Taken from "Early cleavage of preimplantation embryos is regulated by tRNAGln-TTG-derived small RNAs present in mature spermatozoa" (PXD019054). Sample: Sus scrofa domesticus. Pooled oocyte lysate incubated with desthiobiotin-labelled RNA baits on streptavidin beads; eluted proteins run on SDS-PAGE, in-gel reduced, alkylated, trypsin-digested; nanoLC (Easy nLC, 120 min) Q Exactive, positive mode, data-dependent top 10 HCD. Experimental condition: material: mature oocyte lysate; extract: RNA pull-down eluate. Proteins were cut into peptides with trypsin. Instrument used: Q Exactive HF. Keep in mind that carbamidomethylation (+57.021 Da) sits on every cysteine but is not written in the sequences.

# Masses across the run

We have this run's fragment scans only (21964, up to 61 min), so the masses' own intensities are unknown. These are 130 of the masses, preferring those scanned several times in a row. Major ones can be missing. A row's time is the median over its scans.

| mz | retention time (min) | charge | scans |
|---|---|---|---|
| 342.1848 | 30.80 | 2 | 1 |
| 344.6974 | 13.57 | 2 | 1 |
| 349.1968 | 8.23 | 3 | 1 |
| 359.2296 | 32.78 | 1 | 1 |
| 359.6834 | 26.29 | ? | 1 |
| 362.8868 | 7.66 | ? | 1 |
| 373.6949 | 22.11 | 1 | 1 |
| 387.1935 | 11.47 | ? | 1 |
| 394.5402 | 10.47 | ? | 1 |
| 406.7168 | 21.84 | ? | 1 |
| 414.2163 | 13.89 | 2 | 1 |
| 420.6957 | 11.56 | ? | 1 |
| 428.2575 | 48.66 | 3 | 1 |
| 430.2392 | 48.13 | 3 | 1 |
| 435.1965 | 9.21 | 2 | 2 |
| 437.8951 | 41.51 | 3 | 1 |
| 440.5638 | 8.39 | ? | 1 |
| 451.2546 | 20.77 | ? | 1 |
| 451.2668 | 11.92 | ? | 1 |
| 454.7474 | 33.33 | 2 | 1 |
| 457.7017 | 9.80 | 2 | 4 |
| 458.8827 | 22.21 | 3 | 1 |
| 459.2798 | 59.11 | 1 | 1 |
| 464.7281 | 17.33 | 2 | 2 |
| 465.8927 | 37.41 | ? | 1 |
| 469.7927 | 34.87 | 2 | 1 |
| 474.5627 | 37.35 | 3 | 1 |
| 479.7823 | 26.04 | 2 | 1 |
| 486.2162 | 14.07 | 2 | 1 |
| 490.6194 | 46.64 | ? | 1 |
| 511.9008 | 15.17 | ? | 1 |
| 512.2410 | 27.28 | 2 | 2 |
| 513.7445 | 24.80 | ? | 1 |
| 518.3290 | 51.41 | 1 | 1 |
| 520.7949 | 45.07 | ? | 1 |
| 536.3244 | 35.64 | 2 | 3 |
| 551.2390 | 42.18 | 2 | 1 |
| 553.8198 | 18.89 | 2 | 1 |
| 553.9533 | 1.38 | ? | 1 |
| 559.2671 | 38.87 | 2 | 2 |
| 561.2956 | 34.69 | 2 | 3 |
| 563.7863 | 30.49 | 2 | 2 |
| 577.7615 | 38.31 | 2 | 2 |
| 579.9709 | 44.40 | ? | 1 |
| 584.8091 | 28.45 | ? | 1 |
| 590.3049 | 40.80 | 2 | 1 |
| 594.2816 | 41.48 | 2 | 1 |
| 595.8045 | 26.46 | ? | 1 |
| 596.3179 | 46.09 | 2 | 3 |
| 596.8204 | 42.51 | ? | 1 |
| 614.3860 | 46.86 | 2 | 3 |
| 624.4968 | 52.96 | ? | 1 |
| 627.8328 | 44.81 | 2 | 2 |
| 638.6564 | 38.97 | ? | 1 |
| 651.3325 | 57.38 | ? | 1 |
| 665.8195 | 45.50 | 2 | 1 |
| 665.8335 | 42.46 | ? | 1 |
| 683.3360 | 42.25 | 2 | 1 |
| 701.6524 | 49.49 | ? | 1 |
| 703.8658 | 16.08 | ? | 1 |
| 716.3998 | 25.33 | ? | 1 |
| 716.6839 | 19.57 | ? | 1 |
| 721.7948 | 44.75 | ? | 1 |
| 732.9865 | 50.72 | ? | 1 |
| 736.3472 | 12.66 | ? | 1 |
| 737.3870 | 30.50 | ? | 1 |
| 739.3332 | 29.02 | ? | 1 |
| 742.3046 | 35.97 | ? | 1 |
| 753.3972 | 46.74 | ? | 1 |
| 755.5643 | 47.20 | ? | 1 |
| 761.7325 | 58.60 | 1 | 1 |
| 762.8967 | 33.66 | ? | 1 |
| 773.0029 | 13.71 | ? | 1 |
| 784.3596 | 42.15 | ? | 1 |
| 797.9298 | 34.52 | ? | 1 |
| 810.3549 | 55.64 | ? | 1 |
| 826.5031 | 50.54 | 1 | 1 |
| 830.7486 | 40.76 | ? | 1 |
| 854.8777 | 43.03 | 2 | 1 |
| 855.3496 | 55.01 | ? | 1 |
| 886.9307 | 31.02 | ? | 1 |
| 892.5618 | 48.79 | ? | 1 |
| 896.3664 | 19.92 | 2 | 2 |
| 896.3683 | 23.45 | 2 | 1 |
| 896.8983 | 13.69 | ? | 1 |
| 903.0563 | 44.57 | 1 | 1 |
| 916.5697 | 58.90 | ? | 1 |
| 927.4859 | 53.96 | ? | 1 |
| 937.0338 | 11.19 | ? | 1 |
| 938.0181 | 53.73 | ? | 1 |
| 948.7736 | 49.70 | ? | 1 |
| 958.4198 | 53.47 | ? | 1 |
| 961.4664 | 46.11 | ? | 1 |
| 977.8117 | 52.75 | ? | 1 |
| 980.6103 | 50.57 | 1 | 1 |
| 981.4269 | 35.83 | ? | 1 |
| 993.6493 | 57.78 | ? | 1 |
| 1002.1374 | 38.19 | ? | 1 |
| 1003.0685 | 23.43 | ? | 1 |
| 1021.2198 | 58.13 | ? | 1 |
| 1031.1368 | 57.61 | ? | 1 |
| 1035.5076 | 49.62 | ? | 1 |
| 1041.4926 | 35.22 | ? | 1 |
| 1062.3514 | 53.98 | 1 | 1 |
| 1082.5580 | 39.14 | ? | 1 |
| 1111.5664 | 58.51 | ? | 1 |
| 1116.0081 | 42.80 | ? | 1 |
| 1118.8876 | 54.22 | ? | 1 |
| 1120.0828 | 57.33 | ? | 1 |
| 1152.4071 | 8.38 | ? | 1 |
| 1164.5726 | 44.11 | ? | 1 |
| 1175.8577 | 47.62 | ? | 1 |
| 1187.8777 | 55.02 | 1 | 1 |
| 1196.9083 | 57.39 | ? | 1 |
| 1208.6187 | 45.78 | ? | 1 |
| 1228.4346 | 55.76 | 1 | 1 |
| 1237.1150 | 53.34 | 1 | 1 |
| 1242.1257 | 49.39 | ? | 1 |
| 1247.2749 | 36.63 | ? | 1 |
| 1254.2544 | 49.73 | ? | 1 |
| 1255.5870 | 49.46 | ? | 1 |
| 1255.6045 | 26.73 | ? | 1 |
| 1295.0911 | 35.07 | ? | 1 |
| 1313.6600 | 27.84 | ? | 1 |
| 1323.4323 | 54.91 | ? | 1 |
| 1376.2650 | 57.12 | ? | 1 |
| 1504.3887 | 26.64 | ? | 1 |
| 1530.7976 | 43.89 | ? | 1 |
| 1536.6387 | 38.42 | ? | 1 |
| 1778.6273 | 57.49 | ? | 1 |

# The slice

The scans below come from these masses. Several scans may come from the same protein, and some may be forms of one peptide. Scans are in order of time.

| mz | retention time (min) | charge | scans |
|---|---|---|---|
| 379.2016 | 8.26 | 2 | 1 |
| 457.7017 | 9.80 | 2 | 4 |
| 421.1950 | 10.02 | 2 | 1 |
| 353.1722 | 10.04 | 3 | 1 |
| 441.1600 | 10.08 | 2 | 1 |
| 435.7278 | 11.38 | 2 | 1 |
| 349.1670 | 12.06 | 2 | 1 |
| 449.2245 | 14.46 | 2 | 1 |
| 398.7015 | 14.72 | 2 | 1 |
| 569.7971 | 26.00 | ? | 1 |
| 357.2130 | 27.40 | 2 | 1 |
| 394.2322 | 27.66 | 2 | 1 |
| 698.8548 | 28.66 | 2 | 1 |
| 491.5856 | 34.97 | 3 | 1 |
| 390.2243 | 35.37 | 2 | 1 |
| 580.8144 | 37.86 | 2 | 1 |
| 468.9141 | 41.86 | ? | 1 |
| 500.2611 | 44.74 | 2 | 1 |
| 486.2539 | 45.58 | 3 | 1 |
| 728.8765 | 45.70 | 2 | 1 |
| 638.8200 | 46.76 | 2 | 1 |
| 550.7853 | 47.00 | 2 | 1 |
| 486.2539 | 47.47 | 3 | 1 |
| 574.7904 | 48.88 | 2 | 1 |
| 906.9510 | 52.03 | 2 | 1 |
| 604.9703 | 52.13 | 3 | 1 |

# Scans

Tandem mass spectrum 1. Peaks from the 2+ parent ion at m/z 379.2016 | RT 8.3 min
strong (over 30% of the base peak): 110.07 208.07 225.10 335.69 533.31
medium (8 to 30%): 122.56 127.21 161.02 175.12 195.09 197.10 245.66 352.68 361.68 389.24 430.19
Putative IDs:
#1 SHGSITR - fairly high
Source protein: Zona pellucida sperm-binding protein 4 (ZP4, Q07287)
Peak labels: 533.31 (y5), 225.10 (b2), 110.07 (immonium H), 335.69 (y6++), 175.12 (y1), 195.09 (internal HG), 197.10 (a2)

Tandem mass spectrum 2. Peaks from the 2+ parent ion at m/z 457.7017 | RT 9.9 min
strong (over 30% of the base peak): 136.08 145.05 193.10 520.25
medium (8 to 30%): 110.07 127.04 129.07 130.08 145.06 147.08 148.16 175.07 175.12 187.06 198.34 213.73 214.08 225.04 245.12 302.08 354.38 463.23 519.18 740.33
Putative IDs:
#1 SSGYGGGSSR - fairly high
Peak labels: 520.25 (y6), 136.08 (immonium Y), 740.33 (y8), 214.08 (b3-H2O), 175.07 (b2), 463.23 (y5), 147.08 (a2), 175.12 (y1), 245.12 (y2-NH3), 145.06 (internal SG)

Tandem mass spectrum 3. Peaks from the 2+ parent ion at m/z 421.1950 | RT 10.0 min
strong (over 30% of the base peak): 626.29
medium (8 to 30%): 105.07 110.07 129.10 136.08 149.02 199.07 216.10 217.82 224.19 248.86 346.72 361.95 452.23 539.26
Putative IDs:
#1 SQSSGYGR - medium
Peak labels: 626.29 (y6), 539.26 (y5), 216.10 (b2), 452.23 (y4), 136.08 (immonium Y), 199.07 (b2-NH3)

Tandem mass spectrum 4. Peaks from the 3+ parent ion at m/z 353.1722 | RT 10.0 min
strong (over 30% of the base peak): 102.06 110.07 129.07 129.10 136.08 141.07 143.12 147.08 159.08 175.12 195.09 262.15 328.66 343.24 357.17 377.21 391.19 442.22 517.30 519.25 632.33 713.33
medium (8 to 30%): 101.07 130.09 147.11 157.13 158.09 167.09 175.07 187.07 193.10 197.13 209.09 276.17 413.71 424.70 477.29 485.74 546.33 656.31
Putative IDs:
#1 SSGLGHQESR - high
Peak labels: 147.08 (a2), 519.25 (y4), 328.66 (y5++), 110.07 (immonium H), 262.15 (y2), 175.12 (y1), 357.17 (y6++), 713.33 (y6), 102.06 (immonium E), 442.22 (y8++), 195.09 (internal GH), 391.19 (y3), 413.71 (y7++), 175.07 (b2), 158.09 (y1-NH3), 167.09 (internal GH-CO), 101.07 (immonium Q), 656.31 (y5), 485.74 (y9++)

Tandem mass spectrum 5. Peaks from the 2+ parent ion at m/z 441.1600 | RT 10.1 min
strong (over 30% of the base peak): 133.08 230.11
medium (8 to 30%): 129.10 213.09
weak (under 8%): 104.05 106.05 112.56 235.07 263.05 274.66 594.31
Putative IDs:
#1 M[+15.9949]SGECAPN - medium
Peak labels: 230.11 (y2), 213.09 (y2-NH3), 235.07 (b2), 104.05 (immonium M)

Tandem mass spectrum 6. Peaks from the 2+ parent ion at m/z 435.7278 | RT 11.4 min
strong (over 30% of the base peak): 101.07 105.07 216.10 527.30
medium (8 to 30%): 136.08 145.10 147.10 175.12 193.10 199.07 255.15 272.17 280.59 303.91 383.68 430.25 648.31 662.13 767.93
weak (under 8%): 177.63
Putative IDs:
#1 SQQPSAPR - fairly high
Source protein: Major vault protein (MVP, A0A4X1TW99)
Peak labels: 527.30 (y5), 216.10 (b2), 101.07 (immonium Q), 255.15 (y2-NH3), 430.25 (y4), 175.12 (y1), 272.17 (y2), 199.07 (b2-NH3)

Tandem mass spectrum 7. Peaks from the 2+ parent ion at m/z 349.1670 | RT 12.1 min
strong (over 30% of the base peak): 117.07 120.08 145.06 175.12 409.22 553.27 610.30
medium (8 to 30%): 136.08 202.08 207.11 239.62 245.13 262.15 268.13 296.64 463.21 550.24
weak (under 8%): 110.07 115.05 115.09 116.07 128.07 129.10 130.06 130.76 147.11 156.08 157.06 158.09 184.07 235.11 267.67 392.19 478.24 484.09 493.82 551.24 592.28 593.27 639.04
Putative IDs:
#1 SGGSFSR - high
Peak labels: 120.08 (immonium F), 145.06 (b2), 117.07 (a2), 610.30 (y6), 553.27 (y5), 175.12 (y1), 409.22 (y3), 262.15 (y2), 207.11 (internal SF-CO), 202.08 (b3), 239.62 (y4-H2O++), 268.13 (y5-H2O++), 245.13 (y2-NH3), 296.64 (y6-H2O++), 184.07 (b3-H2O), 593.27 (y6-NH3), 158.09 (y1-NH3), 392.19 (y3-NH3), 478.24 (y4-H2O), 115.05 (internal GG), 235.11 (internal SF)

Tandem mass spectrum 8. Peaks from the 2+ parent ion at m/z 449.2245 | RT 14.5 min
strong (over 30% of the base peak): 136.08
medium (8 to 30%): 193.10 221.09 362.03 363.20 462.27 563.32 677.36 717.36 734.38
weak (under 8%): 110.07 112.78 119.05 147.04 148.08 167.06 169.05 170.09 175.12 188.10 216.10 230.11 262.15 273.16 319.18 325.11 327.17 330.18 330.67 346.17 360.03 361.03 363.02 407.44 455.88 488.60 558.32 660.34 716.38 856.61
Putative IDs:
#1 YGNTVTSR - high
Source protein: Zona pellucida sperm-binding protein 4 (ZP4, Q07287)
Peak labels: 136.08 (immonium Y), 734.38 (y7), 363.20 (y3), 677.36 (y6), 462.27 (y4), 563.32 (y5), 193.10 (a2), 221.09 (b2), 717.36 (y7-NH3), 175.12 (y1), 660.34 (y6-NH3), 716.38 (y7-H2O), 262.15 (y2), 330.18 (y6-H2O++), 346.17 (y3-NH3), 188.10 (internal NT-CO), 216.10 (internal NT), 330.67 (y6-NH3++), 273.16 (y5-H2O++)

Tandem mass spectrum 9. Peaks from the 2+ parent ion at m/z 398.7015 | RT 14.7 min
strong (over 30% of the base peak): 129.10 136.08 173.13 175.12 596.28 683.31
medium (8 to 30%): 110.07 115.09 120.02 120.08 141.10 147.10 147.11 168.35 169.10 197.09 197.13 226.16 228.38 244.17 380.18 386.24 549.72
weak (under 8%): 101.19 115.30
Putative IDs:
#1 ISGGYGSR - medium
Peak labels: 683.31 (y7), 596.28 (y6), 175.12 (y1), 136.08 (immonium Y), 173.13 (a2)

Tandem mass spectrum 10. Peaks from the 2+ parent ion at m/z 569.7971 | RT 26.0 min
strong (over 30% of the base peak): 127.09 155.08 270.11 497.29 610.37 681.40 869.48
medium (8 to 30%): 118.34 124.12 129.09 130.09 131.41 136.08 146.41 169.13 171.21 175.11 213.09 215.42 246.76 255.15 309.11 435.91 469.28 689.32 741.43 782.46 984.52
Putative IDs:
#1 GPDSTALPQPR - high
Source protein: Major vault protein (MVP, A0A4X1TW99)
Peak labels: 497.29 (y4), 681.40 (y6), 127.09 (a2), 610.37 (y5), 270.11 (b3), 869.48 (y8), 155.08 (b2), 782.46 (y7), 255.15 (y2-NH3), 984.52 (y9), 213.09 (internal PD)

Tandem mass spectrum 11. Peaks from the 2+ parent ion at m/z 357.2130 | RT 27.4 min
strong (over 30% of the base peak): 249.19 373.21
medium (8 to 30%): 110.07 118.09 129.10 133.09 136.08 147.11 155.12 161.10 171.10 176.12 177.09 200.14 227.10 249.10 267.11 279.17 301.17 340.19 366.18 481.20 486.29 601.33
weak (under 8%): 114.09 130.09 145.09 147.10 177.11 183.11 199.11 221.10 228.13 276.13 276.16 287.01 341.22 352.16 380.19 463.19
Putative IDs:
#1 VAGLEPK - very low
#2 GLIGPEK - very low
Another sequence also explains some of the peaks.
Peak labels (top candidate): 373.21 (y3), 200.14 (a3), 147.11 (y1), 486.29 (y4), 129.10 (y1-H2O), 228.13 (b3), 341.22 (b4), 130.09 (y1-NH3)

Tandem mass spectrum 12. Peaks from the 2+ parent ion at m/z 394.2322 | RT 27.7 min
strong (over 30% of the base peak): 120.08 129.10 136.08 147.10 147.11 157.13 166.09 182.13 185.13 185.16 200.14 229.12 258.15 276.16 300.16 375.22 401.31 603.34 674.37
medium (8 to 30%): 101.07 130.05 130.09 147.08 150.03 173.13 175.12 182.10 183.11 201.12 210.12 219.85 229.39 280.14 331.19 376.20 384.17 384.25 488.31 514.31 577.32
Putative IDs:
#1 LAEVEVK - medium
#2 LAEVVEK - very low
#3 ALDLLDK - very low
Source protein: Major vault protein (MVP, A0A4X1TW99), if the peptide is right
Peak labels (top candidate): 157.13 (a2), 603.34 (y5), 300.16 (internal AEV), 674.37 (y6), 147.11 (y1), 185.13 (b2), 375.22 (y3), 129.10 (y1-H2O), 130.09 (y1-NH3)

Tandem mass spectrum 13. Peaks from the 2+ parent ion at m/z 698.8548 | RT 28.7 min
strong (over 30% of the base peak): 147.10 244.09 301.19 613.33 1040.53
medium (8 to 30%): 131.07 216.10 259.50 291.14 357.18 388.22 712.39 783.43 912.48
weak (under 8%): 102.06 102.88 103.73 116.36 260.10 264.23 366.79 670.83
Putative IDs:
#1 NELGAEAVGPASPGK - high
Source protein: Oviduct-specific glycoprotein (OVGP1, Q28990)
Peak labels: 244.09 (b2), 301.19 (y3), 613.33 (y7), 1040.53 (y12), 216.10 (a2), 357.18 (b3), 783.43 (y9), 388.22 (y4), 912.48 (y10), 712.39 (y8), 102.06 (immonium E)

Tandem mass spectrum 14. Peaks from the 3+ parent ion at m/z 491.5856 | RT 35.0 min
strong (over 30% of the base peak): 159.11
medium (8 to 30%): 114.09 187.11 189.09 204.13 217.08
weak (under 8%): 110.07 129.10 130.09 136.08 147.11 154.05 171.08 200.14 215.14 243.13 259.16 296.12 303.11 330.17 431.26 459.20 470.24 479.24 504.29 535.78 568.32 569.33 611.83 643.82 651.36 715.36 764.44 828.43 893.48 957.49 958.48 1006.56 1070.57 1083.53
Putative IDs:
#1 SVSEIQ[+0.9840]LM[+15.9949]HNLGK - high
Peak labels: 159.11 (y3++), 217.08 (internal SE), 187.11 (b2), 189.09 (internal SE-CO), 204.13 (y2), 535.78 (y9++), 215.14 (internal EI-CO), 243.13 (internal EI), 568.32 (y5), 957.49 (y8), 129.10 (y1-H2O), 643.82 (y11++), 651.36 (y6-CH4SO), 330.17 (internal SEI), 764.44 (y7-CH4SO), 147.11 (y1), 715.36 (y6), 828.43 (y7), 893.48 (y8-CH4SO), 130.09 (y1-NH3), 611.83 (y11-CH4SO++), 1070.57 (y9), 479.24 (y8++), 110.07 (immonium H), 431.26 (y4), 1006.56 (y9-CH4SO)

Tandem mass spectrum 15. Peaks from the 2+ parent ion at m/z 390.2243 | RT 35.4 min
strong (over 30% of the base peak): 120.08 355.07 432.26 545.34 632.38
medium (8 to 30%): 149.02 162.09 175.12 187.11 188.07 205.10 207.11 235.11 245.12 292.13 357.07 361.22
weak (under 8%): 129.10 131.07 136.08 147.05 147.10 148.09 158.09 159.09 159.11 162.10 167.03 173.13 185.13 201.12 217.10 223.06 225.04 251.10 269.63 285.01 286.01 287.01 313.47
Putative IDs:
#1 FSIAVSR - high
Source protein: Zona pellucida sperm-binding protein 4 (ZP4, Q07287)
Peak labels: 120.08 (immonium F), 432.26 (y4), 632.38 (y6), 545.34 (y5), 207.11 (a2), 235.11 (b2), 175.12 (y1), 245.12 (y2-NH3), 361.22 (y3), 187.11 (internal VS), 158.09 (y1-NH3), 159.11 (internal VS-CO), 173.13 (internal SI-CO), 201.12 (internal SI), 185.13 (internal IA), 217.10 (b2-H2O)

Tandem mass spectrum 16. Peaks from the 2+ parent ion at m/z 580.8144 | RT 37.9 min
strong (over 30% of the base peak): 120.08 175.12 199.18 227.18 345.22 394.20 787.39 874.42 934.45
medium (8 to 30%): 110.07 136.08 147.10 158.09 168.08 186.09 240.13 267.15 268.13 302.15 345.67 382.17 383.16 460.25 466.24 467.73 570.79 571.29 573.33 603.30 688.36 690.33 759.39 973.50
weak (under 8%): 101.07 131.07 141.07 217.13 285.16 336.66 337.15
Putative IDs:
#1 LLFPSHYQR - high
Source protein: Zona pellucida sperm-binding protein 4 (ZP4, Q07287)
Peak labels: 787.39 (y6), 394.20 (y6++), 199.18 (a2), 227.18 (b2), 120.08 (immonium F), 175.12 (y1), 934.45 (y7), 467.73 (y7++), 690.33 (y5), 345.67 (y5++), 302.15 (y4++), 466.24 (y3), 110.07 (immonium H), 158.09 (y1-NH3), 603.30 (y4), 136.08 (immonium Y), 101.07 (immonium Q), 337.15 (y5-NH3++), 336.66 (y5-H2O++)

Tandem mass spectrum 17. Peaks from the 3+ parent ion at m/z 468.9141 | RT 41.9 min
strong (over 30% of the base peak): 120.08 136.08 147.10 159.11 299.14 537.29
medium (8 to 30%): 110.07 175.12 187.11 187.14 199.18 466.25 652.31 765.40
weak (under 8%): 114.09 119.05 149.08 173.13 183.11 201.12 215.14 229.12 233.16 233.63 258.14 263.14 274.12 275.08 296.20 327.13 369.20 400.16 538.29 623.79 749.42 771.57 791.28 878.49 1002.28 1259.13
Putative IDs:
#1 YYVTIIDAPGHR - high
Source protein: Eukaryotic translation elongation factor 1 alpha 1 (EEF1A1, A0A4X1TYQ5)
Peak labels: 136.08 (immonium Y), 299.14 (a2), 537.29 (y5), 466.25 (y4), 652.31 (y6), 110.07 (immonium H), 175.12 (y1), 765.40 (y7), 187.14 (internal TI-CO), 233.63 (y4++), 215.14 (internal TI), 327.13 (b2), 173.13 (internal VT-CO), 369.20 (y3), 201.12 (internal VT), 878.49 (y8), 229.12 (internal ID), 183.11 (internal VT-H2O), 263.14 (internal YV)

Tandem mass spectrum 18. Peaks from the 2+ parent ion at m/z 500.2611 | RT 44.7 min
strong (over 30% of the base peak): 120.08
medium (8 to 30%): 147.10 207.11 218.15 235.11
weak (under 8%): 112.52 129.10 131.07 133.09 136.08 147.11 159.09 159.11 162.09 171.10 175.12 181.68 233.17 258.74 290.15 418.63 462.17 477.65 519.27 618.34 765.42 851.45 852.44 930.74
Putative IDs:
#1 FSFVDSVAK - high
Source protein: Zona pellucida sperm-binding protein 4 (ZP4, Q07287)
Peak labels: 120.08 (immonium F), 207.11 (a2), 218.15 (y2), 235.11 (b2), 147.11 (y1), 765.42 (y7), 852.44 (y8), 129.10 (y1-H2O), 519.27 (y5), 618.34 (y6)

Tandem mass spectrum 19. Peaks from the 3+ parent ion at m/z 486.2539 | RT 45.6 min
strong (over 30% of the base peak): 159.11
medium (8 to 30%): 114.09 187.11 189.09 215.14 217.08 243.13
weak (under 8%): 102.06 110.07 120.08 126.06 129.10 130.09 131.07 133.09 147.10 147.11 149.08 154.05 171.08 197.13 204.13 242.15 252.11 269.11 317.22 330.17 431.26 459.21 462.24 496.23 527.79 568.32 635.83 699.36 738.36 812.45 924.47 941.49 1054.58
Compared with scan 14, this peptide measures about 16.00 Da lighter. Shared peaks include that scan's b2, y1, y2, y3++, y4 and y5. Shifted by that mass, divided by the ion's charge: that scan's y6 to 699.36, y7 to 812.45, y8 to 941.49, y9 to 1054.58, y9++ to 527.79.
Putative IDs:
#1 SVSEIQ[+0.9840]LMHNLGK - high
Peak labels: 159.11 (y3++), 217.08 (internal SE), 189.09 (internal SE-CO), 187.11 (b2), 243.13 (internal EI), 215.14 (internal EI-CO), 699.36 (y6), 812.45 (y7), 204.13 (y2), 568.32 (y5), 941.49 (y8), 129.10 (y1-H2O), 110.07 (immonium H), 431.26 (y4), 330.17 (internal SEI), 252.11 (internal HN), 147.11 (y1), 527.79 (y9++), 459.21 (internal SEIQ[+0.9840]), 1054.58 (y9), 130.09 (y1-NH3), 635.83 (y11++), 496.23 (internal LMHN), 102.06 (immonium E), 317.22 (y3), 269.11 (internal MH)

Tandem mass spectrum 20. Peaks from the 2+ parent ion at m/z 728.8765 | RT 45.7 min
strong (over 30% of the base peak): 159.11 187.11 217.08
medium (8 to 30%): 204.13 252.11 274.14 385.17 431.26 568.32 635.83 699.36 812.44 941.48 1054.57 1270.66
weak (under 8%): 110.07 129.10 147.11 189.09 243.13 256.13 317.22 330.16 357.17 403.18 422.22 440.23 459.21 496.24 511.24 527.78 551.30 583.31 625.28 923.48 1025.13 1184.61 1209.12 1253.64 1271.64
Same neutral mass as scan 19, in a different charge state and at about the same time. The peaks in common include that scan's y4, y5, y6, y7, y8, y9, y9++ and y11++.
Putative IDs:
#1 SVSEIQ[+0.9840]LMHNLGK - high
Peak labels: 159.11 (a2), 187.11 (b2), 217.08 (internal SE), 941.48 (y8), 568.32 (y5), 1270.66 (y11), 699.36 (y6), 385.17 (b4-H2O), 431.26 (y4), 635.83 (y11++), 812.44 (y7), 204.13 (y2), 1054.57 (y9), 274.14 (b3), 252.11 (internal HN), 403.18 (b4), 330.16 (internal SEI), 129.10 (y1-H2O), 256.13 (b3-H2O), 147.11 (y1), 243.13 (internal EI), 189.09 (internal SE-CO), 527.78 (y9++), 110.07 (immonium H), 583.31 (y10-H2O++), 511.24 (internal Q[+0.9840]LMH), 1253.64 (b11), 317.22 (y3), 551.30 (y5-NH3), 422.22 (internal HNLG), 459.21 (internal SEIQ[+0.9840])

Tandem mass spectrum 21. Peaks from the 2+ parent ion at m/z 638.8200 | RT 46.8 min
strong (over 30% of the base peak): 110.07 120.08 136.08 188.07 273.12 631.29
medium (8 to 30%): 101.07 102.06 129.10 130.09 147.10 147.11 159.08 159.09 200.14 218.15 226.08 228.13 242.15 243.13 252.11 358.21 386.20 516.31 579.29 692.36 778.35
Putative IDs:
#1 ASNLLFPSHYQ - high
Source protein: Zona pellucida sperm-binding protein 4 (ZP4, Q07287)
Peak labels: 110.07 (immonium H), 631.29 (y5), 273.12 (b3), 120.08 (immonium F), 136.08 (immonium Y), 778.35 (y6), 228.13 (internal NL), 358.21 (a4), 200.14 (internal NL-CO), 386.20 (b4), 101.07 (immonium Q), 159.08 (b2)

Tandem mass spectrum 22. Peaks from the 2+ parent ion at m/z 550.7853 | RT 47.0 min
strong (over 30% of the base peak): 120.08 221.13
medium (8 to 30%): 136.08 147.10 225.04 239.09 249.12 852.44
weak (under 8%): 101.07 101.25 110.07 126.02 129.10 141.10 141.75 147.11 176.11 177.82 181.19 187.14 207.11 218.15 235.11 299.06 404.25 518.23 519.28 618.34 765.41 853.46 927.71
Against scan 18, this peptide measures about 101.05 Da heavier. Shared peaks include that scan's y1, y2, y5, y6, y7 and y8.
Putative IDs:
#1 TFSFVDSVAK - high
Source protein: Zona pellucida sperm-binding protein 4 (ZP4, Q07287)
Peak labels: 221.13 (a2), 120.08 (immonium F), 852.44 (y8), 249.12 (b2), 207.11 (internal FS-CO), 147.11 (y1), 618.34 (y6), 129.10 (y1-H2O), 235.11 (internal FS), 218.15 (y2), 404.25 (y4), 519.28 (y5), 765.41 (y7)

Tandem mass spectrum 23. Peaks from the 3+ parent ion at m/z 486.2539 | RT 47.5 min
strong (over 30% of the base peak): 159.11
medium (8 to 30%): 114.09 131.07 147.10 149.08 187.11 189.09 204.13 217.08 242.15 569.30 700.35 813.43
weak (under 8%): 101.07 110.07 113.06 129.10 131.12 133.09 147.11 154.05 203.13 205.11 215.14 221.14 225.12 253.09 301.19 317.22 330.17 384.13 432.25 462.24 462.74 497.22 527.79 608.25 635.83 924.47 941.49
Same precursor as scan 19, but 2 min later. A modification may sit on another residue here, which would move the fragments between the two sites. Recurring here: scan 19's b2, y1, y2, y3, y3++, y8, y9++ and y11++.
Putative IDs:
#1 SVSEIQLMHN[+0.9840]LGK - high
Peak labels: 159.11 (y3++), 217.08 (internal SE), 187.11 (b2), 189.09 (internal SE-CO), 242.15 (internal IQ), 813.43 (y7), 700.35 (y6), 204.13 (y2), 569.30 (y5), 129.10 (y1-H2O), 924.47 (y8-NH3), 317.22 (y3), 110.07 (immonium H), 253.09 (internal HN[+0.9840]), 432.25 (y4), 147.11 (y1), 330.17 (internal SEI), 462.74 (y8-NH3++), 497.22 (internal LMHN[+0.9840]), 101.07 (immonium Q), 635.83 (y11++), 527.79 (y9++), 941.49 (y8), 384.13 (internal MHN[+0.9840])

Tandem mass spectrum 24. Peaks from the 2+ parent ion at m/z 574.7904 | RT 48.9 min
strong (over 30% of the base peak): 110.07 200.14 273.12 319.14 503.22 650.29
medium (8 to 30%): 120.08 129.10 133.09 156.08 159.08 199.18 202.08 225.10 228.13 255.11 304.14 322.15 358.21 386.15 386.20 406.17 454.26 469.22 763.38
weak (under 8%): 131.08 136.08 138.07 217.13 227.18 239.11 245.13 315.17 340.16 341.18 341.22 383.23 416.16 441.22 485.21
Relative to scan 21, this peptide measures about 128.06 Da lighter. The peaks in common include that scan's b2, b3 and b4. Moved by the same mass: that scan's y5 to 503.22 (y4 here), y6 to 650.29 (y5 here).
Putative IDs:
#1 ASNLLFPSHY - high
Source protein: Zona pellucida sperm-binding protein 4 (ZP4, Q07287)
Peak labels: 503.22 (y4), 650.29 (y5), 319.14 (y2), 273.12 (b3), 110.07 (immonium H), 200.14 (internal NL-CO), 386.20 (b4), 763.38 (y6), 202.08 (internal SN), 120.08 (immonium F), 406.17 (y3), 225.10 (internal SH), 358.21 (a4), 322.15 (internal PSH), 255.11 (b3-H2O), 304.14 (internal PSH-H2O), 199.18 (internal LL-CO), 228.13 (internal NL), 159.08 (b2), 469.22 (internal FPSH), 227.18 (internal LL), 245.13 (a3), 131.08 (a2), 485.21 (y4-H2O), 315.17 (internal SNL), 341.22 (internal NLL), 136.08 (immonium Y)

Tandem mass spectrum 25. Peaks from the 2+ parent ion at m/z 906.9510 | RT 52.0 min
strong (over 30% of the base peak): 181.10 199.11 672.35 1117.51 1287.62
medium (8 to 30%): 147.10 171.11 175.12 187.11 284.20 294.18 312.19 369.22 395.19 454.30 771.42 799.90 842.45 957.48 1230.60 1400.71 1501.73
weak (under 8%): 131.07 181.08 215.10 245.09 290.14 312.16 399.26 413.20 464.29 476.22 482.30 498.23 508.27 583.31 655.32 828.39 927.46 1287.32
Putative IDs:
#1 DVPTIGLCDAVPVWDR - high
Source protein: Zona pellucida sperm-binding protein 4 (ZP4, Q07287)
Peak labels: 672.35 (y5), 1287.62 (y11), 1117.51 (y9), 181.10 (internal PT-H2O), 199.11 (internal PT), 799.90 (y14++), 175.12 (y1), 957.48 (y8), 294.18 (internal PTI-H2O), 842.45 (y7), 1230.60 (y10), 395.19 (b4-H2O), 771.42 (y6), 171.11 (internal IG), 369.22 (internal PTIG), 187.11 (a2), 1400.71 (y12), 284.20 (internal IGL), 312.19 (internal PTI), 1501.73 (y13), 476.22 (y3), 508.27 (b5-H2O), 215.10 (b2), 290.14 (y2), 655.32 (y5-NH3), 583.31 (b6), 498.23 (internal PVWD), 413.20 (b4), 312.16 (b3)

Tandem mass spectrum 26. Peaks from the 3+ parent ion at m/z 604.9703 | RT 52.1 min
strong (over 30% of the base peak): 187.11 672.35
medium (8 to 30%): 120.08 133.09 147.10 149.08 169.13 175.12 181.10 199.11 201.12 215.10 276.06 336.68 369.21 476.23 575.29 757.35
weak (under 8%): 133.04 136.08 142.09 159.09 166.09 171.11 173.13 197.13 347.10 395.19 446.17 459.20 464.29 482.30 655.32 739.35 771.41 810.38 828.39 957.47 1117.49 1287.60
The same neutral mass as scan 25, in a different charge state and at about the same time. The peaks in common include scan 25's b2, y1, y3, y5, y6 and y8.
Putative IDs:
#1 DVPTIGLCDAVPVWDR - high
Source protein: Zona pellucida sperm-binding protein 4 (ZP4, Q07287)
Peak labels: 672.35 (y5), 187.11 (a2), 175.12 (y1), 336.68 (y5++), 476.23 (y3), 169.13 (internal VP-CO), 575.29 (y4), 181.10 (internal PT-H2O), 276.06 (internal CD), 199.11 (internal PT), 369.21 (internal PTIG), 215.10 (b2), 133.04 (immonium C(cam)), 197.13 (internal VP), 446.17 (internal GLCD), 171.11 (internal IG), 771.41 (y6), 459.20 (y3-NH3), 347.10 (internal CDA), 655.32 (y5-NH3), 957.47 (y8), 159.09 (immonium W), 395.19 (b4-H2O), 482.30 (internal PTIGL)

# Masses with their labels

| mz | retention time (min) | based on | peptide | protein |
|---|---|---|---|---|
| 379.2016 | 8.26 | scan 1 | SHGSITR | ZP4 |
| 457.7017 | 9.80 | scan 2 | SSGYGGGSSR | - |
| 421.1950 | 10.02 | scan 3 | SQSSGYGR (uncertain) | - |
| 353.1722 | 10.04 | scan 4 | SSGLGHQESR | - |
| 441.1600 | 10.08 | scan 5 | M[+15.9949]SGECAPN (uncertain) | - |
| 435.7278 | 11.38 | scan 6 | SQQPSAPR | MVP |
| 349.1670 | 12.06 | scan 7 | SGGSFSR | - |
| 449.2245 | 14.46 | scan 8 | YGNTVTSR | ZP4 |
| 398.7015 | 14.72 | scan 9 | ISGGYGSR (uncertain) | - |
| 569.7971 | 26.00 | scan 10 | GPDSTALPQPR | MVP |
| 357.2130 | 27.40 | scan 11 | VAGLEPK (only a guess) | - |
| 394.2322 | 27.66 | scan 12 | LAEVEVK (uncertain) | MVP, if the peptide is right |
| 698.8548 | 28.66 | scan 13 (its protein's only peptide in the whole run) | NELGAEAVGPASPGK | OVGP1 (rests on one peptide) |
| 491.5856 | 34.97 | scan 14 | SVSEIQ[+0.9840]LM[+15.9949]HNLGK | - |
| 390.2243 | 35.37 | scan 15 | FSIAVSR | ZP4 |
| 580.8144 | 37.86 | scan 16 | LLFPSHYQR | ZP4 |
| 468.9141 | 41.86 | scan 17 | YYVTIIDAPGHR | EEF1A1 |
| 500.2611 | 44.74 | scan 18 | FSFVDSVAK | ZP4 |
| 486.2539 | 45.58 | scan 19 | SVSEIQ[+0.9840]LMHNLGK | - |
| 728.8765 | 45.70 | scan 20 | SVSEIQ[+0.9840]LMHNLGK | - |
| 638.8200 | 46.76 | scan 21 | ASNLLFPSHYQ | ZP4 |
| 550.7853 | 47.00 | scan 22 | TFSFVDSVAK | ZP4 |
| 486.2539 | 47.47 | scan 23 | SVSEIQLMHN[+0.9840]LGK | - |
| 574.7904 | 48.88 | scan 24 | ASNLLFPSHY | ZP4 |
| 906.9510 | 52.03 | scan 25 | DVPTIGLCDAVPVWDR | ZP4 |
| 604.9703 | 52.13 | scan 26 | DVPTIGLCDAVPVWDR | ZP4 |

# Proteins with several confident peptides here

- Scans 1, 8, 15, 16, 18, 21, 22, 24, 25 and 26: 9 peptides of Zona pellucida sperm-binding protein 4 (ZP4, Q07287). These scans cover residues 137-152, 182-189, 196-202, 270-276, 406-417 and 422-431 of its 536 residues.
- Scans 6 and 10: 2 peptides of Major vault protein (MVP, A0A4X1TW99). These scans cover residues 445-452 and 613-623 of its 900 residues. Scan 12 may belong here too.